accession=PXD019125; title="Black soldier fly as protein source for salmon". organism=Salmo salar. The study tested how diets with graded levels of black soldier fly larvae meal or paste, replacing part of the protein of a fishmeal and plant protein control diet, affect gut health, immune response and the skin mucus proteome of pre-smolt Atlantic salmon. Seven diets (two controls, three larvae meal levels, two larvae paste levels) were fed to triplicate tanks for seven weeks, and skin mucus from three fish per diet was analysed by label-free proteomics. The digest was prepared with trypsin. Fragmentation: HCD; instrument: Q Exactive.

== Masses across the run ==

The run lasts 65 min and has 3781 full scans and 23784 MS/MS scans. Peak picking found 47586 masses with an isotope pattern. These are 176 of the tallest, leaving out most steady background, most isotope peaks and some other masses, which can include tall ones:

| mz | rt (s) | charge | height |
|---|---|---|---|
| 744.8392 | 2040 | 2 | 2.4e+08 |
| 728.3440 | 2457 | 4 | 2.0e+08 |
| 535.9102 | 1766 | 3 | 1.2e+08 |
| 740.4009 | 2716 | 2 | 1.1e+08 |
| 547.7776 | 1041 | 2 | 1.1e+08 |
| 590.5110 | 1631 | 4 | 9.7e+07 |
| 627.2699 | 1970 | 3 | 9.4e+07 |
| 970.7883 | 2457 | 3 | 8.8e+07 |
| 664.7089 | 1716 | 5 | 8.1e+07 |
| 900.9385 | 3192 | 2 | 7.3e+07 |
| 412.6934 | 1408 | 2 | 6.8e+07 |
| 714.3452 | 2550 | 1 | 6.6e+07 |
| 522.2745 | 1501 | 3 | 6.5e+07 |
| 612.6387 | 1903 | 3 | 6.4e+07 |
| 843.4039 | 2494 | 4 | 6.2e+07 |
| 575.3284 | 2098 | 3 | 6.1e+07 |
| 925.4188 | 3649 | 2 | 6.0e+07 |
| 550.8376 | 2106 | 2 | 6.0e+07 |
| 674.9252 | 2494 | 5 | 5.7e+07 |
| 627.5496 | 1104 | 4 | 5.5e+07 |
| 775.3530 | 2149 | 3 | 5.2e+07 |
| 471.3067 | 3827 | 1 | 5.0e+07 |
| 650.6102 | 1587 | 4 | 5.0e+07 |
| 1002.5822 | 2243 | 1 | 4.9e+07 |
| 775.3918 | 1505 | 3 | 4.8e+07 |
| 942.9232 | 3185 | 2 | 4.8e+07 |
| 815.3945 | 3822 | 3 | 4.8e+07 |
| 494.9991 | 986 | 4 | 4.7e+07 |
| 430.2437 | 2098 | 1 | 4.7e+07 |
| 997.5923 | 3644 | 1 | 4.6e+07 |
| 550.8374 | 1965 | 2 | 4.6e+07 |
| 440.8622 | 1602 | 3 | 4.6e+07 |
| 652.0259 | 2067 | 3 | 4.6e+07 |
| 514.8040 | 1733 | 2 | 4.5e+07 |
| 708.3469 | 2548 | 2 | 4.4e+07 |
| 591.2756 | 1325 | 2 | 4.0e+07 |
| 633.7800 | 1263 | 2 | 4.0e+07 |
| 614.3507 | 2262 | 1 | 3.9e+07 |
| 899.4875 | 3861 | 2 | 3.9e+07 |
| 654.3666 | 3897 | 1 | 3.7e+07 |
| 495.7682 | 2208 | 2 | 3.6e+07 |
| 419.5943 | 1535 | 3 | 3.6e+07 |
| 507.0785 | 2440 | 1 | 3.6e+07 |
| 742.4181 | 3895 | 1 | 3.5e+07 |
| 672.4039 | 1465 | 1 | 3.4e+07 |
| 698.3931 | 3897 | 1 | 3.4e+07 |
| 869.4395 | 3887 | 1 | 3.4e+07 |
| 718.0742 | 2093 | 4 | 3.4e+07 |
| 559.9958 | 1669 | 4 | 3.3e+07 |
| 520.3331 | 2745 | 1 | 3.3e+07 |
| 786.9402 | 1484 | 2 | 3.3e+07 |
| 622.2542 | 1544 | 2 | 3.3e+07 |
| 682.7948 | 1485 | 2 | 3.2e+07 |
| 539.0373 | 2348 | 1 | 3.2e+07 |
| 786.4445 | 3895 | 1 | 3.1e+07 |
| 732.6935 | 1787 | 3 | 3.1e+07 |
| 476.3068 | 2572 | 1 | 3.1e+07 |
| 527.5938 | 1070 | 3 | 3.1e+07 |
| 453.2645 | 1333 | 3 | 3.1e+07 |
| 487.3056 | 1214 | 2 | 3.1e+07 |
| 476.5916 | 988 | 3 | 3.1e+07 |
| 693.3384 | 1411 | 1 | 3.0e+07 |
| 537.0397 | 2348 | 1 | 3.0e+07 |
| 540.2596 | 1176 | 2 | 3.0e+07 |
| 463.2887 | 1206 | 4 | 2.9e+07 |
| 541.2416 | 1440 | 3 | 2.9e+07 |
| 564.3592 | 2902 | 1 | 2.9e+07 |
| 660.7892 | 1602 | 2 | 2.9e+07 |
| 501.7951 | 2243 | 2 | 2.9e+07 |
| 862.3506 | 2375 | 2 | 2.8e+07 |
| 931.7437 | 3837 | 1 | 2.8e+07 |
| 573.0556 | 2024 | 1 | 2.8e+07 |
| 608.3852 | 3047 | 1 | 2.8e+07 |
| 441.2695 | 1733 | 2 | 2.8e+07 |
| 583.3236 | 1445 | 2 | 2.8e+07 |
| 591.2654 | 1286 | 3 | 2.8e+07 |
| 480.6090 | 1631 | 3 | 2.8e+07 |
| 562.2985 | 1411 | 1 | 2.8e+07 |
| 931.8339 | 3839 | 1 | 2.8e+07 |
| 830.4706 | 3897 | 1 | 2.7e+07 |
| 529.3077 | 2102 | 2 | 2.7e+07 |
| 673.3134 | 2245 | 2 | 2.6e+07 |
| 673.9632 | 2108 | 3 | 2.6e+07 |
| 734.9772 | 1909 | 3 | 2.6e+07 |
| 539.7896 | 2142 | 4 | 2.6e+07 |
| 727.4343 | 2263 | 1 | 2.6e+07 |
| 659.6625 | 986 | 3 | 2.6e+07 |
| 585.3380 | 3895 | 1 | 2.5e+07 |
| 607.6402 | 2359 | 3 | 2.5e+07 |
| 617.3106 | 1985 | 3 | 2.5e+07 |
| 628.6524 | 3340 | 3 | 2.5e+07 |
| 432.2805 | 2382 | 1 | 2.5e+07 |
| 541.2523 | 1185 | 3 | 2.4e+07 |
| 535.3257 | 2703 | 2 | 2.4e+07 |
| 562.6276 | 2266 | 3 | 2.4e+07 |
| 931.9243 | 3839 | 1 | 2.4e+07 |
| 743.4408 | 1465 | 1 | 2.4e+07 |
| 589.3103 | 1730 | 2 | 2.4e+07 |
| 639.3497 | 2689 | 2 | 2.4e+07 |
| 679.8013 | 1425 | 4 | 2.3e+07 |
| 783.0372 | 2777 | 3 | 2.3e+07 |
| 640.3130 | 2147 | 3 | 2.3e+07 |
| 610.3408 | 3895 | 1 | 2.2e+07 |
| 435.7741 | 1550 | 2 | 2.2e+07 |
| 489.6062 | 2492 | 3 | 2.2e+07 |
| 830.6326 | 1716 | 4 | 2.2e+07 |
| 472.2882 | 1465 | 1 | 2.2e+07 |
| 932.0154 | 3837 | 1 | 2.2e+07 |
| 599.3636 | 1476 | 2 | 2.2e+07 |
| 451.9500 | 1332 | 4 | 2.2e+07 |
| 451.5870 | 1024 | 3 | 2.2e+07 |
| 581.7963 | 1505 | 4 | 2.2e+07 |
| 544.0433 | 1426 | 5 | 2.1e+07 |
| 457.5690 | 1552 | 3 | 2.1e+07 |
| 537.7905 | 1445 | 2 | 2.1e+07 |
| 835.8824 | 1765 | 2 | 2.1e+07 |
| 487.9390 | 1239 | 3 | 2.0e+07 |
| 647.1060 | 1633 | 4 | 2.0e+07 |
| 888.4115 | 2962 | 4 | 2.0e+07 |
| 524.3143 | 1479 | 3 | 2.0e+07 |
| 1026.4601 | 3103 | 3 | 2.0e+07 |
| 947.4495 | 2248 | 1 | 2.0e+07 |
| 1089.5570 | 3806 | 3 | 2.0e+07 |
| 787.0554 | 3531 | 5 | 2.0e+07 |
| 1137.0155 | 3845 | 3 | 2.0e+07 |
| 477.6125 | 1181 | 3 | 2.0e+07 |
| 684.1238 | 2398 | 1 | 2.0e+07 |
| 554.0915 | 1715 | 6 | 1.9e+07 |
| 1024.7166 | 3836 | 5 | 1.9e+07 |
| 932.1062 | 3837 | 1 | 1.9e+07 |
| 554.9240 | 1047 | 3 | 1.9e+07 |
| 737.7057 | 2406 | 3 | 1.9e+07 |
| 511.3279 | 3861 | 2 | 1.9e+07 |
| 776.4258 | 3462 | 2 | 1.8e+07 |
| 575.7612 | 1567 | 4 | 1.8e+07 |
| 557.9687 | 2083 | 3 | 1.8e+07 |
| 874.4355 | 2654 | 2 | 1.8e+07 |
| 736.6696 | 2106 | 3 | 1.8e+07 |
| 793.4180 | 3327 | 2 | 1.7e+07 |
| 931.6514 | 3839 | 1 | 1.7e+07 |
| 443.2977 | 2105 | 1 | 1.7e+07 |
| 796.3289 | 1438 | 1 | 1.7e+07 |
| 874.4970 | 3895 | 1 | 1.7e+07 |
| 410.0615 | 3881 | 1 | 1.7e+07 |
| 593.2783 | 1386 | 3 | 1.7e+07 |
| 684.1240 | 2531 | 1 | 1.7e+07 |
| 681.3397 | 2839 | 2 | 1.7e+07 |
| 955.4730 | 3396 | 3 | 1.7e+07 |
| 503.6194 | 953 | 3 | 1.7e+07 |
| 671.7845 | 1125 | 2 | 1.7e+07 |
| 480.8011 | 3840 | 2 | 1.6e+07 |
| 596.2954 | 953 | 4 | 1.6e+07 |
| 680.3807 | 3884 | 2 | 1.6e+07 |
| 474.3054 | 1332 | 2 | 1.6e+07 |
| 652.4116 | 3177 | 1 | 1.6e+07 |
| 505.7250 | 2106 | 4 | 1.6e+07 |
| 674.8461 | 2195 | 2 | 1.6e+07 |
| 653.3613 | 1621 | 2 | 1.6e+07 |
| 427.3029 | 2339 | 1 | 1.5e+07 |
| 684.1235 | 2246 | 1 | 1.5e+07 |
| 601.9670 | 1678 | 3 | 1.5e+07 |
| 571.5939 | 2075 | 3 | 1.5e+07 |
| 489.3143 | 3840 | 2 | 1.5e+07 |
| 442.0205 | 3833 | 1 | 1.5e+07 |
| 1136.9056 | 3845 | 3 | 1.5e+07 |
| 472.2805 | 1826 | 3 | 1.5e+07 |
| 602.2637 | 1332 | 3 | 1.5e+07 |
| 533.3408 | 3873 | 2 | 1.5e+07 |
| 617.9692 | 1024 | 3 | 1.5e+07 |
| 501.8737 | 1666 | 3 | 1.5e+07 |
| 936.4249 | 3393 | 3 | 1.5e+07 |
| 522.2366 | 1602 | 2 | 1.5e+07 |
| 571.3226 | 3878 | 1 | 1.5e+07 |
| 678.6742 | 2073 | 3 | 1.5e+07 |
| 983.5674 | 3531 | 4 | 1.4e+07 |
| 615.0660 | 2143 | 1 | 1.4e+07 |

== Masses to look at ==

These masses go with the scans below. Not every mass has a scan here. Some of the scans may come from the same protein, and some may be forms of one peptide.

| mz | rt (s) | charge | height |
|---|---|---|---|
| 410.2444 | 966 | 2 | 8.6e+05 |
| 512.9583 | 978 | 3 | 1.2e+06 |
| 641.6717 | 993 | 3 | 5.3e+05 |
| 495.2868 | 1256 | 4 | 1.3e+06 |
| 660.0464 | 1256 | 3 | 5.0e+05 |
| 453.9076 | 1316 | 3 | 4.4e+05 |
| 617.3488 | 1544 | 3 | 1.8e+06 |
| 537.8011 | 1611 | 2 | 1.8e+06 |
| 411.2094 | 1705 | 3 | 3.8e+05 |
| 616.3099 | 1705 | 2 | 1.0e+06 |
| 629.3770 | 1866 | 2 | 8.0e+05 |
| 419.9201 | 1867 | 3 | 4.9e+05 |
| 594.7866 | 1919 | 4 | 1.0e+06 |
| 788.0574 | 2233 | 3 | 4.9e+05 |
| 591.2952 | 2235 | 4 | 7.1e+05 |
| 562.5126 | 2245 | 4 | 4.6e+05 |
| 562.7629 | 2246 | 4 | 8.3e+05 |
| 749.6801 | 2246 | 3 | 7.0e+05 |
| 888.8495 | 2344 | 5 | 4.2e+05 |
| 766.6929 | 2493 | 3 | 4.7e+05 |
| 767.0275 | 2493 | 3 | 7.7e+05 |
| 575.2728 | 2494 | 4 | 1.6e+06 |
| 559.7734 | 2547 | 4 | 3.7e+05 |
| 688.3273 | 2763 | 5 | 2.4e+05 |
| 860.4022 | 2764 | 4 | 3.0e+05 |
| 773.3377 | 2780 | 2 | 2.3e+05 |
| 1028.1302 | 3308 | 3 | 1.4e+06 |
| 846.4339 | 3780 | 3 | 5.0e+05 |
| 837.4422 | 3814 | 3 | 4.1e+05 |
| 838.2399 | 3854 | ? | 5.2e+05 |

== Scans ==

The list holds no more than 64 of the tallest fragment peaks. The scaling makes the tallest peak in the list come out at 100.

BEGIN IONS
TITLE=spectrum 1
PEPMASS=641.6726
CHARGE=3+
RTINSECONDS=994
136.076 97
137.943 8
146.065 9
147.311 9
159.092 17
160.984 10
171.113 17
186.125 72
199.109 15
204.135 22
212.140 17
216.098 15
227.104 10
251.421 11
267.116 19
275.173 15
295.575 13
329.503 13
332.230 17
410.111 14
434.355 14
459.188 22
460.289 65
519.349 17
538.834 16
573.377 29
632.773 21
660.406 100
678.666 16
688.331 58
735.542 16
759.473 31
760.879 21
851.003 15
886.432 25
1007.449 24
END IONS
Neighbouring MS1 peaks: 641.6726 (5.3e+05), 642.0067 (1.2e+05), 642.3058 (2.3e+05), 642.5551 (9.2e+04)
Leading candidate: TKSQGGEPTYNVSIGKAGK with an M+1 precursor (probable); TKSQGGEPTYNVTVGKAGK with an M+1 precursor (outside chance)
Protein: Profilin (PROF2, B5X4T2)
Ion assignments for the first candidate: 204.135 is y2 +GK, 275.173 is y3 +A, 460.289 is y5 +GK, 573.377 is y6 +I, 660.406 is y7 +S, 759.473 is y8 +V, 159.092 is b3^2+ +TKS, 688.331 is b7, 886.432 is b9 +PT, 186.125 is y2-18, 212.140 is b2-18, 171.113 is int IG, 199.109 is int PT, 216.098 is int SQ, 227.104 is int EP, 136.076 is Y immonium

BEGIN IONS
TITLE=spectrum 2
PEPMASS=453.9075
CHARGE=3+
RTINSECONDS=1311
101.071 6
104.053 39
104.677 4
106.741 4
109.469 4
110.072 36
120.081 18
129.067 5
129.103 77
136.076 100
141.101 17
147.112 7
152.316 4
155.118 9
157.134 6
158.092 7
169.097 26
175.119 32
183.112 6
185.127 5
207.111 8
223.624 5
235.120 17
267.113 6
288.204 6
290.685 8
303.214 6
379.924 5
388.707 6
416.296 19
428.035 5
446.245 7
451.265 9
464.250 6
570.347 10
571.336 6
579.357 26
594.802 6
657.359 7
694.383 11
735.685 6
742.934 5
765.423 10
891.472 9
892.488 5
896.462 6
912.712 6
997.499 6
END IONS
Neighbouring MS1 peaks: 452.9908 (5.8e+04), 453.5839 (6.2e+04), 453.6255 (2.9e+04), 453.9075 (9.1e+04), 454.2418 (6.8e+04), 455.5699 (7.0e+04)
Leading candidate: KAYTMADYLRK (secure)
Protein: Profilin (PROF2, B5X4T2)
Ion assignments: 147.112 is y1 +K, 303.214 is y2 +R, 416.296 is y3 +L, 579.357 is y4 +Y, 694.383 is y5 +D, 765.423 is y6 +A, 896.462 is y7 +M, 997.499 is y8 +T, 464.250 is b4, 129.103 is y1-18, 183.112 is b2-17, 446.245 is b4-18, 223.624 is b4-18^2+, 104.053 is M immonium, 136.076 is Y immonium

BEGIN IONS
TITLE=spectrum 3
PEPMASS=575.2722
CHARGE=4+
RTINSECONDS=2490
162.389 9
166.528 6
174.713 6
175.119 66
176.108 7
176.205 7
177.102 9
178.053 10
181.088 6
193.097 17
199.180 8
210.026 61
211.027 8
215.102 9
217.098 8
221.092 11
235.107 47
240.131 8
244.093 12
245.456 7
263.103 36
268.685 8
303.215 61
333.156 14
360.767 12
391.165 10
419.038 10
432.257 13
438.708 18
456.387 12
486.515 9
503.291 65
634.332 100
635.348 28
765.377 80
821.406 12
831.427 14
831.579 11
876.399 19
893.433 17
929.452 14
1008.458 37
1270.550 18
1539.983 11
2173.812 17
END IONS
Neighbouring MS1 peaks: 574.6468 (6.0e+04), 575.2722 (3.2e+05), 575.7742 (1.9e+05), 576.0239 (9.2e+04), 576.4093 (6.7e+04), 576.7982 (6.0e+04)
Leading candidate: YGFTKFNAVDFDQMMAEKR (secure)
Protein: 60S ribosomal protein L10 (RL10, C0H7L1)
Ion assignments: 175.119 is y1 +R, 303.215 is y2 +K, 432.257 is y3 +E, 503.291 is y4 +A, 634.332 is y5 +M, 765.377 is y6 +M, 893.433 is y7 +Q, 1008.458 is y8 +D, 1270.550 is y10 +DF, 221.092 is b2 +YG, 929.452 is b8, 876.399 is y7-17, 438.708 is y7-17^2+, 193.097 is a2, 215.102 is int VD, 235.107 is int DF-28, 244.093 is int DQ, 263.103 is int DF, 333.156 is int FNA

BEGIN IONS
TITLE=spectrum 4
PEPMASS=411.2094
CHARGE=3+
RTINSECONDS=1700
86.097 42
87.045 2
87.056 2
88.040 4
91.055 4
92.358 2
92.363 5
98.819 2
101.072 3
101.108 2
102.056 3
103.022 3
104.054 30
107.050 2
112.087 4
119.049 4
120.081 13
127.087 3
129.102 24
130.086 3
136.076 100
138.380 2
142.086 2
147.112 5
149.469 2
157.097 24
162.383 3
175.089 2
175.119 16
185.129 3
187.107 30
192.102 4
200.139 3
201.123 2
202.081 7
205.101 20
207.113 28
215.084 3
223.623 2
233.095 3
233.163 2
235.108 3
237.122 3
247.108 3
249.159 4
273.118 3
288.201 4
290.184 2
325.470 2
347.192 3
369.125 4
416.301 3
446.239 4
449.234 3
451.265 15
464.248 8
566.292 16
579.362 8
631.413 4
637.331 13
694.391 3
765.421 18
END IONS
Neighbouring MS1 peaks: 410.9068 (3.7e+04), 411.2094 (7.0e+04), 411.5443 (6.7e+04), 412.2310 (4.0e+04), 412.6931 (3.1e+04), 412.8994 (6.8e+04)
Against scan 2, the neutral mass is about 128.09 Da lighter. The peaks in common include scan 2's b4. Shifted by that mass: scan 2's y2 to 175.119 (y1 here), y3 to 288.201 (y2 here), y4 to 451.265 (y3 here), y5 to 566.292 (y4 here), y6 to 637.331 (y5 here).
Leading candidate: KAYTMADYLR (secure)
Protein: Profilin (PROF2, B5X4T2)
Ion assignments: 175.119 is y1 +R, 288.201 is y2 +L, 451.265 is y3 +Y, 566.292 is y4 +D, 637.331 is y5 +A, 200.139 is b2 +KA, 464.248 is b4 +YT, 446.239 is b4-18, 223.623 is b4-18^2+, 101.108 is a1, 205.101 is int TM-28, 207.113 is int AY-28, 215.084 is int TM-18, 233.095 is int TM, 235.108 is int AY, 86.097 is L/I immonium, 88.040 is D immonium, 104.054 is M immonium, 112.087 is R-17 immonium, 136.076 is Y immonium

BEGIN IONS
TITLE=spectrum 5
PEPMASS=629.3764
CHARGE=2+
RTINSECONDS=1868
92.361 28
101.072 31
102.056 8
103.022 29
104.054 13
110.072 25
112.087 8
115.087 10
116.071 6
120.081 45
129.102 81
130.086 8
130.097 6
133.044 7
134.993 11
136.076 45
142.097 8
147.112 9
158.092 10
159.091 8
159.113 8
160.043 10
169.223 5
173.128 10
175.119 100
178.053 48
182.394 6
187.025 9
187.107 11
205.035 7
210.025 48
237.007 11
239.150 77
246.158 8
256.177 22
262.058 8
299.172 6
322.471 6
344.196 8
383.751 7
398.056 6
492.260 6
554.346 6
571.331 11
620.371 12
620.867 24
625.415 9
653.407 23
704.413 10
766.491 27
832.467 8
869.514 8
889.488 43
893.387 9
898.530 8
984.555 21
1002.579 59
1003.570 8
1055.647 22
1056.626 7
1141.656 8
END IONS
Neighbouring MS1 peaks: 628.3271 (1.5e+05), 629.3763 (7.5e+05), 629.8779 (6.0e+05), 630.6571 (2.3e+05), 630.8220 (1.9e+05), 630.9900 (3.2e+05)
Leading candidate: VRIGQVIMSVR (secure)
Protein: 60S ribosomal protein L10 (RL10, C0H7L1)
Ion assignments: 175.119 is y1 +R, 492.260 is y4 +MSV, 704.413 is y6 +VI, 832.467 is y7 +Q, 889.488 is y8 +G, 1002.579 is y9 +I, 256.177 is b2 +VR, 554.346 is b5 +IGQ, 653.407 is b6 +V, 766.491 is b7 +I, 383.751 is b7^2+, 984.555 is b9 +MS, 158.092 is y1-17, 344.196 is y3-17, 1141.656 is y10-17, 571.331 is y10-17^2+, 239.150 is b2-17, 625.415 is a6, 620.371 is p-18^2+, 620.867 is p-17^2+, 159.113 is int SV-28, 187.107 is int SV, 299.172 is int IGQ, 101.072 is Q immonium, 104.054 is M immonium, 112.087 is R-17 immonium

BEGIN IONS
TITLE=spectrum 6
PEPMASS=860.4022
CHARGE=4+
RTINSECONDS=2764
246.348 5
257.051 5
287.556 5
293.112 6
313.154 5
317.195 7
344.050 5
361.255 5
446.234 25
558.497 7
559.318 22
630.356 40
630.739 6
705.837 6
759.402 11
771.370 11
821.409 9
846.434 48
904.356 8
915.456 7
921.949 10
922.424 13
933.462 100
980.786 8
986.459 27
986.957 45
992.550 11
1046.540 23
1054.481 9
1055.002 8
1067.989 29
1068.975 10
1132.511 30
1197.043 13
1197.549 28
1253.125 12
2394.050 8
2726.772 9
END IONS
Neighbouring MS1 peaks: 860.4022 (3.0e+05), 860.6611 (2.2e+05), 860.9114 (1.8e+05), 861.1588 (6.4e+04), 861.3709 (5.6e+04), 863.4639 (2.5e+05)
Leading candidate: KARVDEFPLC[+57.0215]GHMVSDEYEQ[+0.9840]LSSEALEAAR (outside chance)
Protein: 60S ribosomal protein L10 (RL10, C0H7L1), if the peptide is right
Ion assignments: 317.195 is y3 +AAR, 446.234 is y4 +E, 559.318 is y5 +L, 630.356 is y6 +A, 759.402 is y7 +E, 933.462 is y9 +SS, 1046.540 is y10 +L, 846.434 is b7, 771.370 is b13^2+, 921.949 is b16^2+ +VSD, 986.459 is b17^2+ +E, 1067.989 is b18^2+ +Y, 1132.511 is b19^2+ +E, 1197.043 is b20^2+ +Q[+0.9840], 915.456 is y9-18, 293.112 is int EY, 986.957 is b17^2+ M+1, 1197.549 is b20^2+ M+1

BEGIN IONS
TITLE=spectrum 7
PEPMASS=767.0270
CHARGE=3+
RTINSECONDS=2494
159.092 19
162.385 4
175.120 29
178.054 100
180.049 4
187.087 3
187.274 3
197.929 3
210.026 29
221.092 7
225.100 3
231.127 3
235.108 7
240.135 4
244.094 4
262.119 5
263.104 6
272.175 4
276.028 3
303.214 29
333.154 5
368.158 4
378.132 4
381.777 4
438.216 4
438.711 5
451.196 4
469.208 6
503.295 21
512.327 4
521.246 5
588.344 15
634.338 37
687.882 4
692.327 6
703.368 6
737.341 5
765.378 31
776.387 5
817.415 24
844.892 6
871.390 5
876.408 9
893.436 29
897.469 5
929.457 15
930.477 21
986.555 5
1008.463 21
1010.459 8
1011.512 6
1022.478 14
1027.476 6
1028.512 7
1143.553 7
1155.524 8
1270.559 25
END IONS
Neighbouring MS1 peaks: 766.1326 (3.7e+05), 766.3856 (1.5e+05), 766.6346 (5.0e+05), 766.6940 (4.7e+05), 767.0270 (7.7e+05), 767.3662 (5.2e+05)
Leading candidate: YGFTKFNAVDFDQMMAEKR with an M+1 precursor (secure)
Protein: 60S ribosomal protein L10 (RL10, C0H7L1)
Ion assignments: 175.120 is y1 +R, 303.214 is y2 +K, 503.295 is y4 +AE, 634.338 is y5 +M, 765.378 is y6 +M, 893.436 is y7 +Q, 1008.463 is y8 +D, 1155.524 is y9 +F, 1270.559 is y10 +D, 221.092 is b2 +YG, 368.158 is b3 +F, 469.208 is b4 +T, 929.457 is b8, 1028.512 is b9 +V, 1143.553 is b10 +D, 876.408 is y7-17, 438.216 is y7-18^2+, 438.711 is y7-17^2+, 451.196 is b4-18, 1011.512 is b9-17, 235.108 is int DF-28, 244.094 is int DQ, 262.119 is int FN, 263.104 is int DF, 333.154 is int FNA, 378.132 is int DFD

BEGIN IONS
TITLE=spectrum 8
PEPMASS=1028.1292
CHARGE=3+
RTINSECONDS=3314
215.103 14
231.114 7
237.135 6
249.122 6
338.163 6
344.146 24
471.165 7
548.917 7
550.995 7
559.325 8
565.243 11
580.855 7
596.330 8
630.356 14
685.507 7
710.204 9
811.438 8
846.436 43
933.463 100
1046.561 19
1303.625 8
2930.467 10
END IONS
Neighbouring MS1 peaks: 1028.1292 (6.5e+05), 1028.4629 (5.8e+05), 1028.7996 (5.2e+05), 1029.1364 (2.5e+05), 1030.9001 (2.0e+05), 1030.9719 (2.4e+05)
Leading candidate: VDEFPLC[+57.0215]GHMVSDEYEQLSSEALEAAR (probable)
Protein: 60S ribosomal protein L10 (RL10, C0H7L1)
Ion assignments: 559.325 is y5, 630.356 is y6 +A, 846.436 is y8 +SE, 933.463 is y9 +S, 1046.561 is y10 +L, 1303.625 is y12 +EQ, 215.103 is b2 +VD, 344.146 is b3 +E, 231.114 is int MV

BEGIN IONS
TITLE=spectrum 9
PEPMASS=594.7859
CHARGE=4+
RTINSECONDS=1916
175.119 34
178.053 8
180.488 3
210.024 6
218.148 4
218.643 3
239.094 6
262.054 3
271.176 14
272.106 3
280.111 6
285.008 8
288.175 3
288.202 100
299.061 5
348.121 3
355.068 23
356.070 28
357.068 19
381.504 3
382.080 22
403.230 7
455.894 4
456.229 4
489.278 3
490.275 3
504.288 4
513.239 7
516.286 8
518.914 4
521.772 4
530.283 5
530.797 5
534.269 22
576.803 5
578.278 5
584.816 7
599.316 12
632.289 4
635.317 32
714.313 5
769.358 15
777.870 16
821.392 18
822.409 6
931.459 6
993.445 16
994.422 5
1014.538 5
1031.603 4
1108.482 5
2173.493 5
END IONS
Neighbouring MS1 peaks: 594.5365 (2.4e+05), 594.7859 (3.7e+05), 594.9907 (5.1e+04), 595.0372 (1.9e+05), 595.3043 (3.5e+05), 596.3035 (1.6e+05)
Leading candidate: KC[+57.0215]SVIRDSLHADGDWTMDIR with an M+1 precursor (probable)
Protein: a variant or close relative of Profilin (PROF2, B5X4T2)
Ion assignments: 175.119 is y1 +R, 288.202 is y2 +I, 403.230 is y3 +D, 534.269 is y4 +M, 635.317 is y5 +T, 821.392 is y6 +W, 993.445 is y8 +GD, 1108.482 is y9 +D, 530.283 is b9^2+, 777.870 is b14^2+, 518.914 is b14^3+, 271.176 is y2-17, 272.106 is b2-17, 521.772 is b9-17^2+, 769.358 is b14-17^2+, 348.121 is int TMD

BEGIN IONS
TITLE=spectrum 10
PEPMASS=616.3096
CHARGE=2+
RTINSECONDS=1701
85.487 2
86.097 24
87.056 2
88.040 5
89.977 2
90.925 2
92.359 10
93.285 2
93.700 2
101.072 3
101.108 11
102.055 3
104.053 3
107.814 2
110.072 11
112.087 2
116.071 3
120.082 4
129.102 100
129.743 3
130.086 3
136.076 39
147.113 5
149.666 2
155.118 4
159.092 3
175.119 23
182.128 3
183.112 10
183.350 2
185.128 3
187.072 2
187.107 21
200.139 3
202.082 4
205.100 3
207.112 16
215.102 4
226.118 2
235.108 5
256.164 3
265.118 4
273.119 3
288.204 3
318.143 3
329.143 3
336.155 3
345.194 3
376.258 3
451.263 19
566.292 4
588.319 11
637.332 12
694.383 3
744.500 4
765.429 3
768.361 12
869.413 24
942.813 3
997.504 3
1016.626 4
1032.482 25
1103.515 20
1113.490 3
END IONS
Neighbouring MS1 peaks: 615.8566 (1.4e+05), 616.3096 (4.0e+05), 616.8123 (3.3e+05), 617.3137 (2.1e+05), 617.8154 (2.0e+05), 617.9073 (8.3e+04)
Same neutral mass as scan 4, in a different charge state and at about the same time. The peaks in common include that scan's b2, y1, y2, y3, y4 and y5.
Leading candidate: KAYTMADYLR (secure)
Protein: Profilin (PROF2, B5X4T2)
Ion assignments: 175.119 is y1 +R, 288.204 is y2 +L, 451.263 is y3 +Y, 566.292 is y4 +D, 637.332 is y5 +A, 768.361 is y6 +M, 869.413 is y7 +T, 1032.482 is y8 +Y, 1103.515 is y9 +A, 200.139 is b2 +KA, 182.128 is b2-18, 183.112 is b2-17, 345.194 is b3-18, 101.108 is a1, 187.072 is int AD, 207.112 is int AY-28, 235.108 is int AY, 265.118 is int YT, 318.143 is int AYT-18, 336.155 is int AYT, 86.097 is L/I immonium, 88.040 is D immonium, 104.053 is M immonium, 112.087 is R-17 immonium, 136.076 is Y immonium

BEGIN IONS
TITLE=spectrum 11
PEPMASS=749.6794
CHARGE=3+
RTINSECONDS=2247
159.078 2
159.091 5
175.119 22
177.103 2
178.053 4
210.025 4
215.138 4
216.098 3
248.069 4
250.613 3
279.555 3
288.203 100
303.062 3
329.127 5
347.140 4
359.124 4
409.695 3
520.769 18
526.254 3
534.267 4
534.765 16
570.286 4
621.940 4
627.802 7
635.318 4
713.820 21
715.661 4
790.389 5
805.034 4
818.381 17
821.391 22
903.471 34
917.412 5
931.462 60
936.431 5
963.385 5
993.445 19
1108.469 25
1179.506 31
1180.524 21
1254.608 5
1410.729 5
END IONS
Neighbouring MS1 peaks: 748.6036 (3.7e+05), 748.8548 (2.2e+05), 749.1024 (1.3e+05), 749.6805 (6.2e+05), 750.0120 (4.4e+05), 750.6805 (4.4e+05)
Leading candidate: C[+57.0215]SVIRDSLHADGDWTMDIR (secure)
Protein: a variant or close relative of Profilin (PROF2, B5X4T2)
Ion assignments: 175.119 is y1 +R, 288.203 is y2 +I, 534.267 is y4 +MD, 635.318 is y5 +T, 821.391 is y6 +W, 936.431 is y7 +D, 993.445 is y8 +G, 1108.469 is y9 +D, 1179.506 is y10 +A, 248.069 is b2 +C[+57.0215]S, 347.140 is b3 +V, 818.381 is b7, 409.695 is b7^2+, 931.462 is b8 +L, 534.765 is b9^2+ +H, 570.286 is b10^2+ +A, 627.802 is b11^2+ +D, 713.820 is b13^2+ +GD, 329.127 is b3-18, 526.254 is b9-17^2+, 790.389 is a7, 903.471 is a8, 159.091 is W immonium

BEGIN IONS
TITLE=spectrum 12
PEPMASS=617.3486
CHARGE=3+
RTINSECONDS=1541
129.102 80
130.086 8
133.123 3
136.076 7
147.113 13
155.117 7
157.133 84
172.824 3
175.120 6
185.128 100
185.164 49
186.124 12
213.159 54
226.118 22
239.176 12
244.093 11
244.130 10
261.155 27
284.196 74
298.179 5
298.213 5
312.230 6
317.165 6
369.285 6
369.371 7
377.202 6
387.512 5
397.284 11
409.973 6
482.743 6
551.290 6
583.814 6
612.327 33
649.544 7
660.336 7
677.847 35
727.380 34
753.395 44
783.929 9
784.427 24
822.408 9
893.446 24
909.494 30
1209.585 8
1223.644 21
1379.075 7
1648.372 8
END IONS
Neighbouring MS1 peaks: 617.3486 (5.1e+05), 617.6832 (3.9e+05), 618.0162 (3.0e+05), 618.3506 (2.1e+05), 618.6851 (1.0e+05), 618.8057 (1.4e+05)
Leading candidate: ALVLVMGKEGVHGGQLNK (secure)
Protein: Profilin (PROF2, B5X4T2)
Ion assignments: 147.113 is y1 +K, 261.155 is y2 +N, 753.395 is y7, 377.202 is y7^2+, 909.494 is y9 +GV, 583.814 is y11^2+ +KE, 1223.644 is y12 +G, 612.327 is y12^2+, 677.847 is y13^2+ +M, 727.380 is y14^2+ +V, 783.929 is y15^2+ +L, 185.128 is b2 +AL, 284.196 is b3 +V, 397.284 is b4 +L, 129.102 is y1-18, 130.086 is y1-17, 244.130 is y2-17, 157.133 is a2, 369.285 is a4, 185.164 is int LV-28, 186.124 is int GK, 213.159 is int LV, 312.230 is int VLV, 317.165 is int MGK

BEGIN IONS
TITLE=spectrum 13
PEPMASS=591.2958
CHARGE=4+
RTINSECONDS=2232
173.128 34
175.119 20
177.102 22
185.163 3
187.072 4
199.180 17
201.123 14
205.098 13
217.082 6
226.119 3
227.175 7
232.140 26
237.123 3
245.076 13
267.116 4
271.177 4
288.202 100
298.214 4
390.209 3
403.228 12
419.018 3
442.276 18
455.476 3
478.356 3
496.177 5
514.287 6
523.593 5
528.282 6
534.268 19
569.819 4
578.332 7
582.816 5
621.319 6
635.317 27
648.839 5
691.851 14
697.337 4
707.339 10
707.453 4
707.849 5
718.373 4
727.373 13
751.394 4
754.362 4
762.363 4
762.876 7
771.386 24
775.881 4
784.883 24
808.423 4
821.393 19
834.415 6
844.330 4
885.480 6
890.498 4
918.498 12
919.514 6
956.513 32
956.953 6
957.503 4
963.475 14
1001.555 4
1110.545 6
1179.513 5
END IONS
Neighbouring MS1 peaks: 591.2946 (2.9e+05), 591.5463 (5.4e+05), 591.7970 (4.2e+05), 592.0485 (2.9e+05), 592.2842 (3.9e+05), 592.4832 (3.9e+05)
Leading candidate: KFSVIRDSLHADGDWTMDIR (probable)
Protein: Profilin (PROF2, B5X4T2)
Ion assignments: 175.119 is y1 +R, 288.202 is y2 +I, 403.228 is y3 +D, 534.268 is y4 +M, 635.317 is y5 +T, 821.393 is y6 +W, 1179.513 is y10, 771.386 is b14^2+, 271.177 is y2-17, 762.876 is b14-17^2+

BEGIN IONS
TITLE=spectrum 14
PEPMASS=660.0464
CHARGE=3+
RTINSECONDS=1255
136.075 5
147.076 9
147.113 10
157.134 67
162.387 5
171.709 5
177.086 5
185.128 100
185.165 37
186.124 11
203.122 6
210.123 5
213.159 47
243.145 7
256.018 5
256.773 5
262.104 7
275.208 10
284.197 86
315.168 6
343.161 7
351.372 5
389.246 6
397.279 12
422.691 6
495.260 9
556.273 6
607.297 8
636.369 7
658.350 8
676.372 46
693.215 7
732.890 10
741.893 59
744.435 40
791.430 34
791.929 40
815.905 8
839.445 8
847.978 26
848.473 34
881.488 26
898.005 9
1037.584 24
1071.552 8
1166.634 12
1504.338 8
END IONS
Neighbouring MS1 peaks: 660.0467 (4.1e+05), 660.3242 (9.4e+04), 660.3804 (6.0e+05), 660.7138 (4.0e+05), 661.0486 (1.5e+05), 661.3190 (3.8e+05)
Relative to scan 12, this peptide measures about 128.09 Da heavier. Shared peaks include scan 12's b2, b3, b4 and y1. Moved by the same mass, divided by the ion's charge: scan 12's y2 to 389.246 (y3 here), y7 to 881.488 (y8 here), y9 to 1037.584 (y10 here), y12^2+ to 676.372 (y13^2+ here), y13^2+ to 741.893 (y14^2+ here).
Leading candidate: ALVLVMGKEGVHGGQLNKK (secure)
Protein: Profilin (PROF2, B5X4T2)
Ion assignments: 147.113 is y1 +K, 275.208 is y2 +K, 389.246 is y3 +N, 744.435 is y7, 881.488 is y8 +H, 1037.584 is y10 +GV, 1166.634 is y11 +E, 676.372 is y13^2+ +GK, 741.893 is y14^2+ +M, 791.430 is y15^2+ +V, 847.978 is y16^2+ +L, 636.369 is y18^3+ +LV, 185.128 is b2 +AL, 284.197 is b3 +V, 397.279 is b4 +L, 732.890 is y14-18^2+, 839.445 is y16-17^2+, 157.134 is a2, 185.165 is int LV-28, 186.124 is int GK, 213.159 is int LV, 243.145 is int NK, 315.168 is int GKE, 791.929 is y15^2+ M+1, 848.473 is y16^2+ M+1

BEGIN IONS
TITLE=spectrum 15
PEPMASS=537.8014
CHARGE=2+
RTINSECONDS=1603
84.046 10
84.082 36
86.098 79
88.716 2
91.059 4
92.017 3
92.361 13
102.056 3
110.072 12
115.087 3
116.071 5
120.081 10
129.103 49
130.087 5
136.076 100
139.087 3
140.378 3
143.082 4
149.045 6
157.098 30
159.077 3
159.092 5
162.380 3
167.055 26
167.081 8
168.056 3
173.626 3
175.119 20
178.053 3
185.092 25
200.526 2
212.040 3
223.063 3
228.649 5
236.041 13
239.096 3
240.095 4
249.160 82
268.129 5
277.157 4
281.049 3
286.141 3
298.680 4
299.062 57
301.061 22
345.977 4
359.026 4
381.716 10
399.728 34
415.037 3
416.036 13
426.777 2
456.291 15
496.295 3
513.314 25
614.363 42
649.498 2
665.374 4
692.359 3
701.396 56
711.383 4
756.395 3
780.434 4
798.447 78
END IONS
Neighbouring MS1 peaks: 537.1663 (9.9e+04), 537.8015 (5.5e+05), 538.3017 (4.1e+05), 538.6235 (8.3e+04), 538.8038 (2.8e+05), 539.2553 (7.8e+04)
Leading candidate: YIPSTGPLAR (secure)
Protein: 60S ribosomal protein L10 (RL10, C0H7L1)
Ion assignments: 175.119 is y1 +R, 456.291 is y4 +PLA, 513.314 is y5 +G, 614.363 is y6 +T, 701.396 is y7 +S, 798.447 is y8 +P, 399.728 is y8^2+, 277.157 is b2 +YI, 298.680 is y6-18^2+, 780.434 is y8-18, 249.160 is a2, 157.098 is int PS-28, 159.077 is int TG, 167.081 is int PS-18, 185.092 is int PS, 268.129 is int PST-18, 286.141 is int PST, 86.098 is L/I immonium, 136.076 is Y immonium

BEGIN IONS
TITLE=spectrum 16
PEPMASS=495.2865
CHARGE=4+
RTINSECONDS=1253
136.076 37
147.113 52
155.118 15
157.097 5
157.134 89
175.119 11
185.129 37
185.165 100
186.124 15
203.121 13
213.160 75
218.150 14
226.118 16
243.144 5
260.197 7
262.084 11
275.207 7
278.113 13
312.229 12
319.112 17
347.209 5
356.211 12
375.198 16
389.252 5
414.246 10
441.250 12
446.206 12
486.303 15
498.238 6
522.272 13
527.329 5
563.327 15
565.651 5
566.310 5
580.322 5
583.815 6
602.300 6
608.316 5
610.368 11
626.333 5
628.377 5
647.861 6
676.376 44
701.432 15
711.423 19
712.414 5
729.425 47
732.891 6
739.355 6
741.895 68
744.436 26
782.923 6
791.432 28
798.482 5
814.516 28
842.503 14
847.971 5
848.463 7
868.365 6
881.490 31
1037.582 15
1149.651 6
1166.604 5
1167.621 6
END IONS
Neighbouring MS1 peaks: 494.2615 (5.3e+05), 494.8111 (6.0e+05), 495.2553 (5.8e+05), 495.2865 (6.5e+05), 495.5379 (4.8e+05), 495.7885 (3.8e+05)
The same neutral mass as scan 14, at another charge and at about the same time. The peaks in common include scan 14's y3, y7, y8, y10, y13^2+, y14^2+, y15^2+ and y16^2+.
Leading candidate: ALVLVMGKEGVHGGQLNKK (secure)
Protein: Profilin (PROF2, B5X4T2)
Ion assignments: 147.113 is y1 +K, 275.207 is y2 +K, 389.252 is y3 +N, 744.436 is y7, 881.490 is y8 +H, 441.250 is y8^2+, 1037.582 is y10 +GV, 583.815 is y11^2+ +E, 647.861 is y12^2+ +K, 676.376 is y13^2+ +G, 741.895 is y14^2+ +M, 791.432 is y15^2+ +V, 847.971 is y16^2+ +L, 565.651 is y16^3+, 185.129 is b2 +AL, 732.891 is y14-18^2+, 782.923 is y15-17^2+, 157.134 is a2, 312.229 is int VLV, 446.206 is int MGKE

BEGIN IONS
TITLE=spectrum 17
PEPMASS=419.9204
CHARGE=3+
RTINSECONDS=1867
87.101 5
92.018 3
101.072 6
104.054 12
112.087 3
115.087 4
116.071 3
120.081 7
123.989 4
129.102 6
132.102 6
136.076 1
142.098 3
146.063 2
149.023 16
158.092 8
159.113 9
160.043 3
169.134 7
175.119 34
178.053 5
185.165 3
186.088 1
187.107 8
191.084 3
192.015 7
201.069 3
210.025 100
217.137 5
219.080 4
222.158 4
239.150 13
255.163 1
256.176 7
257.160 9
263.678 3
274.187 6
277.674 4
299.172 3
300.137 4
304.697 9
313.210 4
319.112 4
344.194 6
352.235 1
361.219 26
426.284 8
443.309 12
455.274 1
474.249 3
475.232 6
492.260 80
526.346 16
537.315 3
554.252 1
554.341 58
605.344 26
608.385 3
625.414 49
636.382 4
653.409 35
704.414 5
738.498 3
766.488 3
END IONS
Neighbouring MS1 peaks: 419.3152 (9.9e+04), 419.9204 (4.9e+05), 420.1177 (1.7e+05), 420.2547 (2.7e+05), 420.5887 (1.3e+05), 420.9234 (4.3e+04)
The same neutral mass as scan 5, in a different charge state and at about the same time. Shared peaks include that scan's b2, b5, b6, b7, y1, y4 and y6.
Leading candidate: VRIGQVIMSVR (secure)
Protein: 60S ribosomal protein L10 (RL10, C0H7L1)
Ion assignments: 175.119 is y1 +R, 274.187 is y2 +V, 361.219 is y3 +S, 492.260 is y4 +M, 605.344 is y5 +I, 704.414 is y6 +V, 256.176 is b2 +VR, 426.284 is b4 +IG, 554.341 is b5 +Q, 277.674 is b5^2+, 653.409 is b6 +V, 766.488 is b7 +I, 158.092 is y1-17, 257.160 is y2-17, 344.194 is y3-17, 474.249 is y4-18, 475.232 is y4-17, 239.150 is b2-17, 120.081 is b2-17^2+, 352.235 is b3-17, 537.315 is b5-17, 636.382 is b6-17, 526.346 is a5, 625.414 is a6, 738.498 is a7, 159.113 is int SV-28, 186.088 is int GQ, 187.107 is int SV, 191.084 is int MS-28, 201.069 is int MS-18, 219.080 is int MS, 299.172 is int IGQ, 455.274 is int RIGQ, 101.072 is Q immonium, 104.054 is M immonium, 112.087 is R-17 immonium

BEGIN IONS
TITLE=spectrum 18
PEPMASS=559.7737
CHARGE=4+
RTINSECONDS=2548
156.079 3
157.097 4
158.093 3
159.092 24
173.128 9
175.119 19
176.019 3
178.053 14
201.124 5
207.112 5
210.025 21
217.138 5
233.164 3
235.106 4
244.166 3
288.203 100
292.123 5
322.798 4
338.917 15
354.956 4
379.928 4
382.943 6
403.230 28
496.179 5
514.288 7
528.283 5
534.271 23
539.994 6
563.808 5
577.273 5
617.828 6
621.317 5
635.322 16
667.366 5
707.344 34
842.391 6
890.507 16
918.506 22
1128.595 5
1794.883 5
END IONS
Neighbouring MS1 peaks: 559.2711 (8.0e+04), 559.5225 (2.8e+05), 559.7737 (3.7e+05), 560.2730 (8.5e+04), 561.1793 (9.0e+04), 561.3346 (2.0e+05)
Leading candidate: FSVIRDSLHADGDWTMDIR with an M+2 precursor (secure)
Protein: Profilin (PROF2, B5X4T2)
Ion assignments: 175.119 is y1 +R, 288.203 is y2 +I, 403.230 is y3 +D, 534.271 is y4 +M, 635.322 is y5 +T, 235.106 is b2 +FS, 918.506 is b8, 528.283 is b9^2+ +H, 563.808 is b10^2+ +A, 621.317 is b11^2+ +D, 707.344 is b13^2+ +GD, 158.093 is y1-17, 842.391 is b15-17^2+, 207.112 is a2, 890.507 is a8, 173.128 is int SL-28, 201.124 is int SL, 159.092 is W immonium

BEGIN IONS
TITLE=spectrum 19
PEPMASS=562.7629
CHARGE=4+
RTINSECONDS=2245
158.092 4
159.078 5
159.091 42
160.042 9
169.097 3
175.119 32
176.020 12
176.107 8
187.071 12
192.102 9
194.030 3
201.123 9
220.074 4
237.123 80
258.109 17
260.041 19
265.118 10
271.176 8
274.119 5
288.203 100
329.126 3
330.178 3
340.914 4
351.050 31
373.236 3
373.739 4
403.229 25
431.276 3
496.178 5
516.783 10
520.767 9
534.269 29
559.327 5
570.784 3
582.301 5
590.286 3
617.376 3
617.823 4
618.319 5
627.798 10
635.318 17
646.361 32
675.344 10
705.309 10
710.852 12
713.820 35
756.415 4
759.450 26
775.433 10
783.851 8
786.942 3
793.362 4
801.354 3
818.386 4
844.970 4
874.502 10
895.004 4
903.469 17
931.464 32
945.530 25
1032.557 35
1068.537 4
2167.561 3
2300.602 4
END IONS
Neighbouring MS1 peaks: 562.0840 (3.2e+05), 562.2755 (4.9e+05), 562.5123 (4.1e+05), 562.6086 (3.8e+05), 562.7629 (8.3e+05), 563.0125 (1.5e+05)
Leading candidate: C[+57.0215]SVIRDSLHADGDWTMDIR with an M+1 precursor (secure)
Protein: a variant or close relative of Profilin (PROF2, B5X4T2)
Ion assignments: 175.119 is y1 +R, 288.203 is y2 +I, 403.229 is y3 +D, 534.269 is y4 +M, 635.318 is y5 +T, 818.386 is b7, 931.464 is b8 +L, 627.798 is b11^2+ +HAD, 713.820 is b13^2+ +GD, 158.092 is y1-17, 271.176 is y2-17, 329.126 is b3-18, 801.354 is b7-17, 705.309 is b13-17^2+, 220.074 is a2, 903.469 is a8, 159.078 is int AD-28, 187.071 is int AD, 201.123 is int SL, 159.091 is W immonium

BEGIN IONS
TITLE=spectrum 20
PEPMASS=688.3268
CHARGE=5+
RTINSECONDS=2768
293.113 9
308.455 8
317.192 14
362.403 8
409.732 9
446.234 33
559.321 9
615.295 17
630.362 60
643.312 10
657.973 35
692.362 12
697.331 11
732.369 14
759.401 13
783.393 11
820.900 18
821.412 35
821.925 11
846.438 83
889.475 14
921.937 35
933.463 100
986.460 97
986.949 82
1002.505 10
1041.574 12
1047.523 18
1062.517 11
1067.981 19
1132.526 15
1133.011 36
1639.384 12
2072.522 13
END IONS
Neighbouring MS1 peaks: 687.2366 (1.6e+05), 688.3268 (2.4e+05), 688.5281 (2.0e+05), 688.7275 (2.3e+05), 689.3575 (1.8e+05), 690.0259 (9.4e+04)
Compared with scan 8, this peptide measures about 355.23 Da heavier. The peaks in common include that scan's y5, y6 and y9.
Leading candidate: KARVDEFPLC[+57.0215]GHMVSDEYEQLSSEALEAAR (probable)
Protein: 60S ribosomal protein L10 (RL10, C0H7L1)
Ion assignments: 317.192 is y3 +AAR, 446.234 is y4 +E, 559.321 is y5 +L, 630.362 is y6 +A, 759.401 is y7 +E, 933.463 is y9 +SS, 846.438 is b7, 820.900 is b14^2+, 921.937 is b16^2+ +SD, 986.460 is b17^2+ +E, 657.973 is b17^3+, 1067.981 is b18^2+ +Y, 1132.526 is b19^2+ +E, 643.312 is y12-18^2+, 697.331 is b12-17^2+, 293.113 is int EY

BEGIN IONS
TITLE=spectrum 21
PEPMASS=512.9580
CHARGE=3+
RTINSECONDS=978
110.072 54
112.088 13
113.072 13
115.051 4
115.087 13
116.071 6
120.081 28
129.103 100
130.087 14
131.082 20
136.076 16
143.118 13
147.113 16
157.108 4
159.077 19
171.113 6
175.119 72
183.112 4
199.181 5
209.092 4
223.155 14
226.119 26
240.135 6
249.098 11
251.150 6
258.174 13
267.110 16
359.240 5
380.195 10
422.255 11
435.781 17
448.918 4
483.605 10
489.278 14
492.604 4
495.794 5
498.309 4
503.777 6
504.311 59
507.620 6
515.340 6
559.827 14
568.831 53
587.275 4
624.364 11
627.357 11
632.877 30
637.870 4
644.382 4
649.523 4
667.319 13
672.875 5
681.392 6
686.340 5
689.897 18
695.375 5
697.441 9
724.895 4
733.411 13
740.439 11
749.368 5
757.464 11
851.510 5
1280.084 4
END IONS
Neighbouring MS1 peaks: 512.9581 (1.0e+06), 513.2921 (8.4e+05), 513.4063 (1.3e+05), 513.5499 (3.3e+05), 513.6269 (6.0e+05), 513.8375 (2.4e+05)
Leading candidate: ASNKEHIIEALRR (secure)
Protein: 60S ribosomal protein L10 (RL10, C0H7L1)
Ion assignments: 175.119 is y1 +R, 515.340 is y4 +ALR, 258.174 is y4^2+, 644.382 is y5 +E, 757.464 is y6 +I, 435.781 is y7^2+ +I, 504.311 is y8^2+ +H, 568.831 is y9^2+ +E, 632.877 is y10^2+ +K, 422.255 is y10^3+, 689.897 is y11^2+ +N, 733.411 is y12^2+ +S, 489.278 is y12^3+, 159.077 is b2 +AS, 667.319 is b6, 157.108 is y1-18, 498.309 is y4-17, 627.357 is y5-17, 740.439 is y6-17, 495.794 is y8-17^2+, 559.827 is y9-18^2+, 624.364 is y10-17^2+, 681.392 is y11-17^2+, 724.895 is y12-17^2+, 672.875 is b12-18^2+, 131.082 is a2, 223.155 is int HI-28, 249.098 is int EH-18, 251.150 is int HI, 267.110 is int EH, 380.195 is int EHI, 110.072 is H immonium, 112.088 is R-17 immonium

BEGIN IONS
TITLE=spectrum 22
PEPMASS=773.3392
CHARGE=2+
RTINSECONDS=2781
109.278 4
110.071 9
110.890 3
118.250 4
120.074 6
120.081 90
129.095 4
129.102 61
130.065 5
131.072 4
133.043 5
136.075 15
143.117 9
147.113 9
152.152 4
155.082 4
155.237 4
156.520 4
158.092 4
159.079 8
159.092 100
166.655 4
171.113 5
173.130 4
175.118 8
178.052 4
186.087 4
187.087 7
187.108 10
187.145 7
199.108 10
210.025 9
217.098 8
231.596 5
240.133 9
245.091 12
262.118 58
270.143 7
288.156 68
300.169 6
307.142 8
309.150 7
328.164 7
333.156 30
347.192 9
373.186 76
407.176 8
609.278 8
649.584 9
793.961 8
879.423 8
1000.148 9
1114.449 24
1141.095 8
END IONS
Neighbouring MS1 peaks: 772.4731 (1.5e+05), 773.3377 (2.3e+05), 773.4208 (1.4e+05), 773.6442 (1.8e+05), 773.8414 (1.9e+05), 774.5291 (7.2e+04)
Leading candidate: FNAVDFDQMMAEK (secure)
Protein: 60S ribosomal protein L10 (RL10, C0H7L1)
Ion assignments: 147.113 is y1 +K, 347.192 is y3 +AE, 609.278 is y5 +MM, 1114.449 is y9, 262.118 is b2 +FN, 333.156 is b3 +A, 129.102 is y1-18, 245.091 is b2-17, 120.081 is F immonium

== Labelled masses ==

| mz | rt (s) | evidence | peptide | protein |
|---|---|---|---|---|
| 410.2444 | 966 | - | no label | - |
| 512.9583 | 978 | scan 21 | ASNKEHIIEALRR | RL10 |
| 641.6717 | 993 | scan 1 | TKSQGGEPTYNVSIGKAGK with an M+1 precursor | PROF2 |
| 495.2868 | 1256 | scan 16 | ALVLVMGKEGVHGGQLNKK | PROF2 |
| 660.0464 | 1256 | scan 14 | ALVLVMGKEGVHGGQLNKK | PROF2 |
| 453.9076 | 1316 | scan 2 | KAYTMADYLRK | PROF2 |
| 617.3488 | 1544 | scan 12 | ALVLVMGKEGVHGGQLNK | PROF2 |
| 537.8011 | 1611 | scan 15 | YIPSTGPLAR | RL10 |
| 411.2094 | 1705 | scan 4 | KAYTMADYLR | PROF2 |
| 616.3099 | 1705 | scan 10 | KAYTMADYLR | PROF2 |
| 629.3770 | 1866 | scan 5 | VRIGQVIMSVR | RL10 |
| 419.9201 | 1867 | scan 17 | VRIGQVIMSVR | RL10 |
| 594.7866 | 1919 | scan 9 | KC[+57.0215]SVIRDSLHADGDWTMDIR with an M+1 precursor | a variant or close relative of PROF2 |
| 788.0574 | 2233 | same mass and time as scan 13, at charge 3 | KFSVIRDSLHADGDWTMDIR | PROF2 |
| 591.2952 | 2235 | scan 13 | KFSVIRDSLHADGDWTMDIR | PROF2 |
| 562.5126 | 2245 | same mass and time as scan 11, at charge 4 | C[+57.0215]SVIRDSLHADGDWTMDIR | a variant or close relative of PROF2 |
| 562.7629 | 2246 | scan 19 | C[+57.0215]SVIRDSLHADGDWTMDIR with an M+1 precursor | a variant or close relative of PROF2 |
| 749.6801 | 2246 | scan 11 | C[+57.0215]SVIRDSLHADGDWTMDIR | a variant or close relative of PROF2 |
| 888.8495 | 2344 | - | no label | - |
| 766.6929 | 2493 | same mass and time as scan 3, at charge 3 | YGFTKFNAVDFDQMMAEKR | RL10 |
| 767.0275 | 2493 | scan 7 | YGFTKFNAVDFDQMMAEKR with an M+1 precursor | RL10 |
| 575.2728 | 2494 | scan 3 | YGFTKFNAVDFDQMMAEKR | RL10 |
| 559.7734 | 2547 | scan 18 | FSVIRDSLHADGDWTMDIR with an M+2 precursor | PROF2 |
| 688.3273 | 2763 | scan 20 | KARVDEFPLC[+57.0215]GHMVSDEYEQLSSEALEAAR | RL10 |
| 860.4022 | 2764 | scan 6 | KARVDEFPLC[+57.0215]GHMVSDEYEQ[+0.9840]LSSEALEAAR (only a guess) | RL10, if the peptide is right |
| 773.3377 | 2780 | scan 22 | FNAVDFDQMMAEK | RL10 |
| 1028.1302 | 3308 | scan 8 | VDEFPLC[+57.0215]GHMVSDEYEQLSSEALEAAR | RL10 |
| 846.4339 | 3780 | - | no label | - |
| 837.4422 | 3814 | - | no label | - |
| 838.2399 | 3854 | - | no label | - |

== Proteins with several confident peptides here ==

- Scans 1, 2, 4, 9, 10, 11, 12, 13, 14, 16, 18 and 19: 9 peptides of Profilin (PROF2, B5X4T2) or of its close relatives.
- Scans 3, 5, 7, 8, 15, 17, 20, 21 and 22: 7 peptides of 60S ribosomal protein L10 (RL10, C0H7L1). These scans cover residues 87-116, 176-186, 189-201, 218-236 and 246-255 of its 262 residues. Scan 6 may belong here too.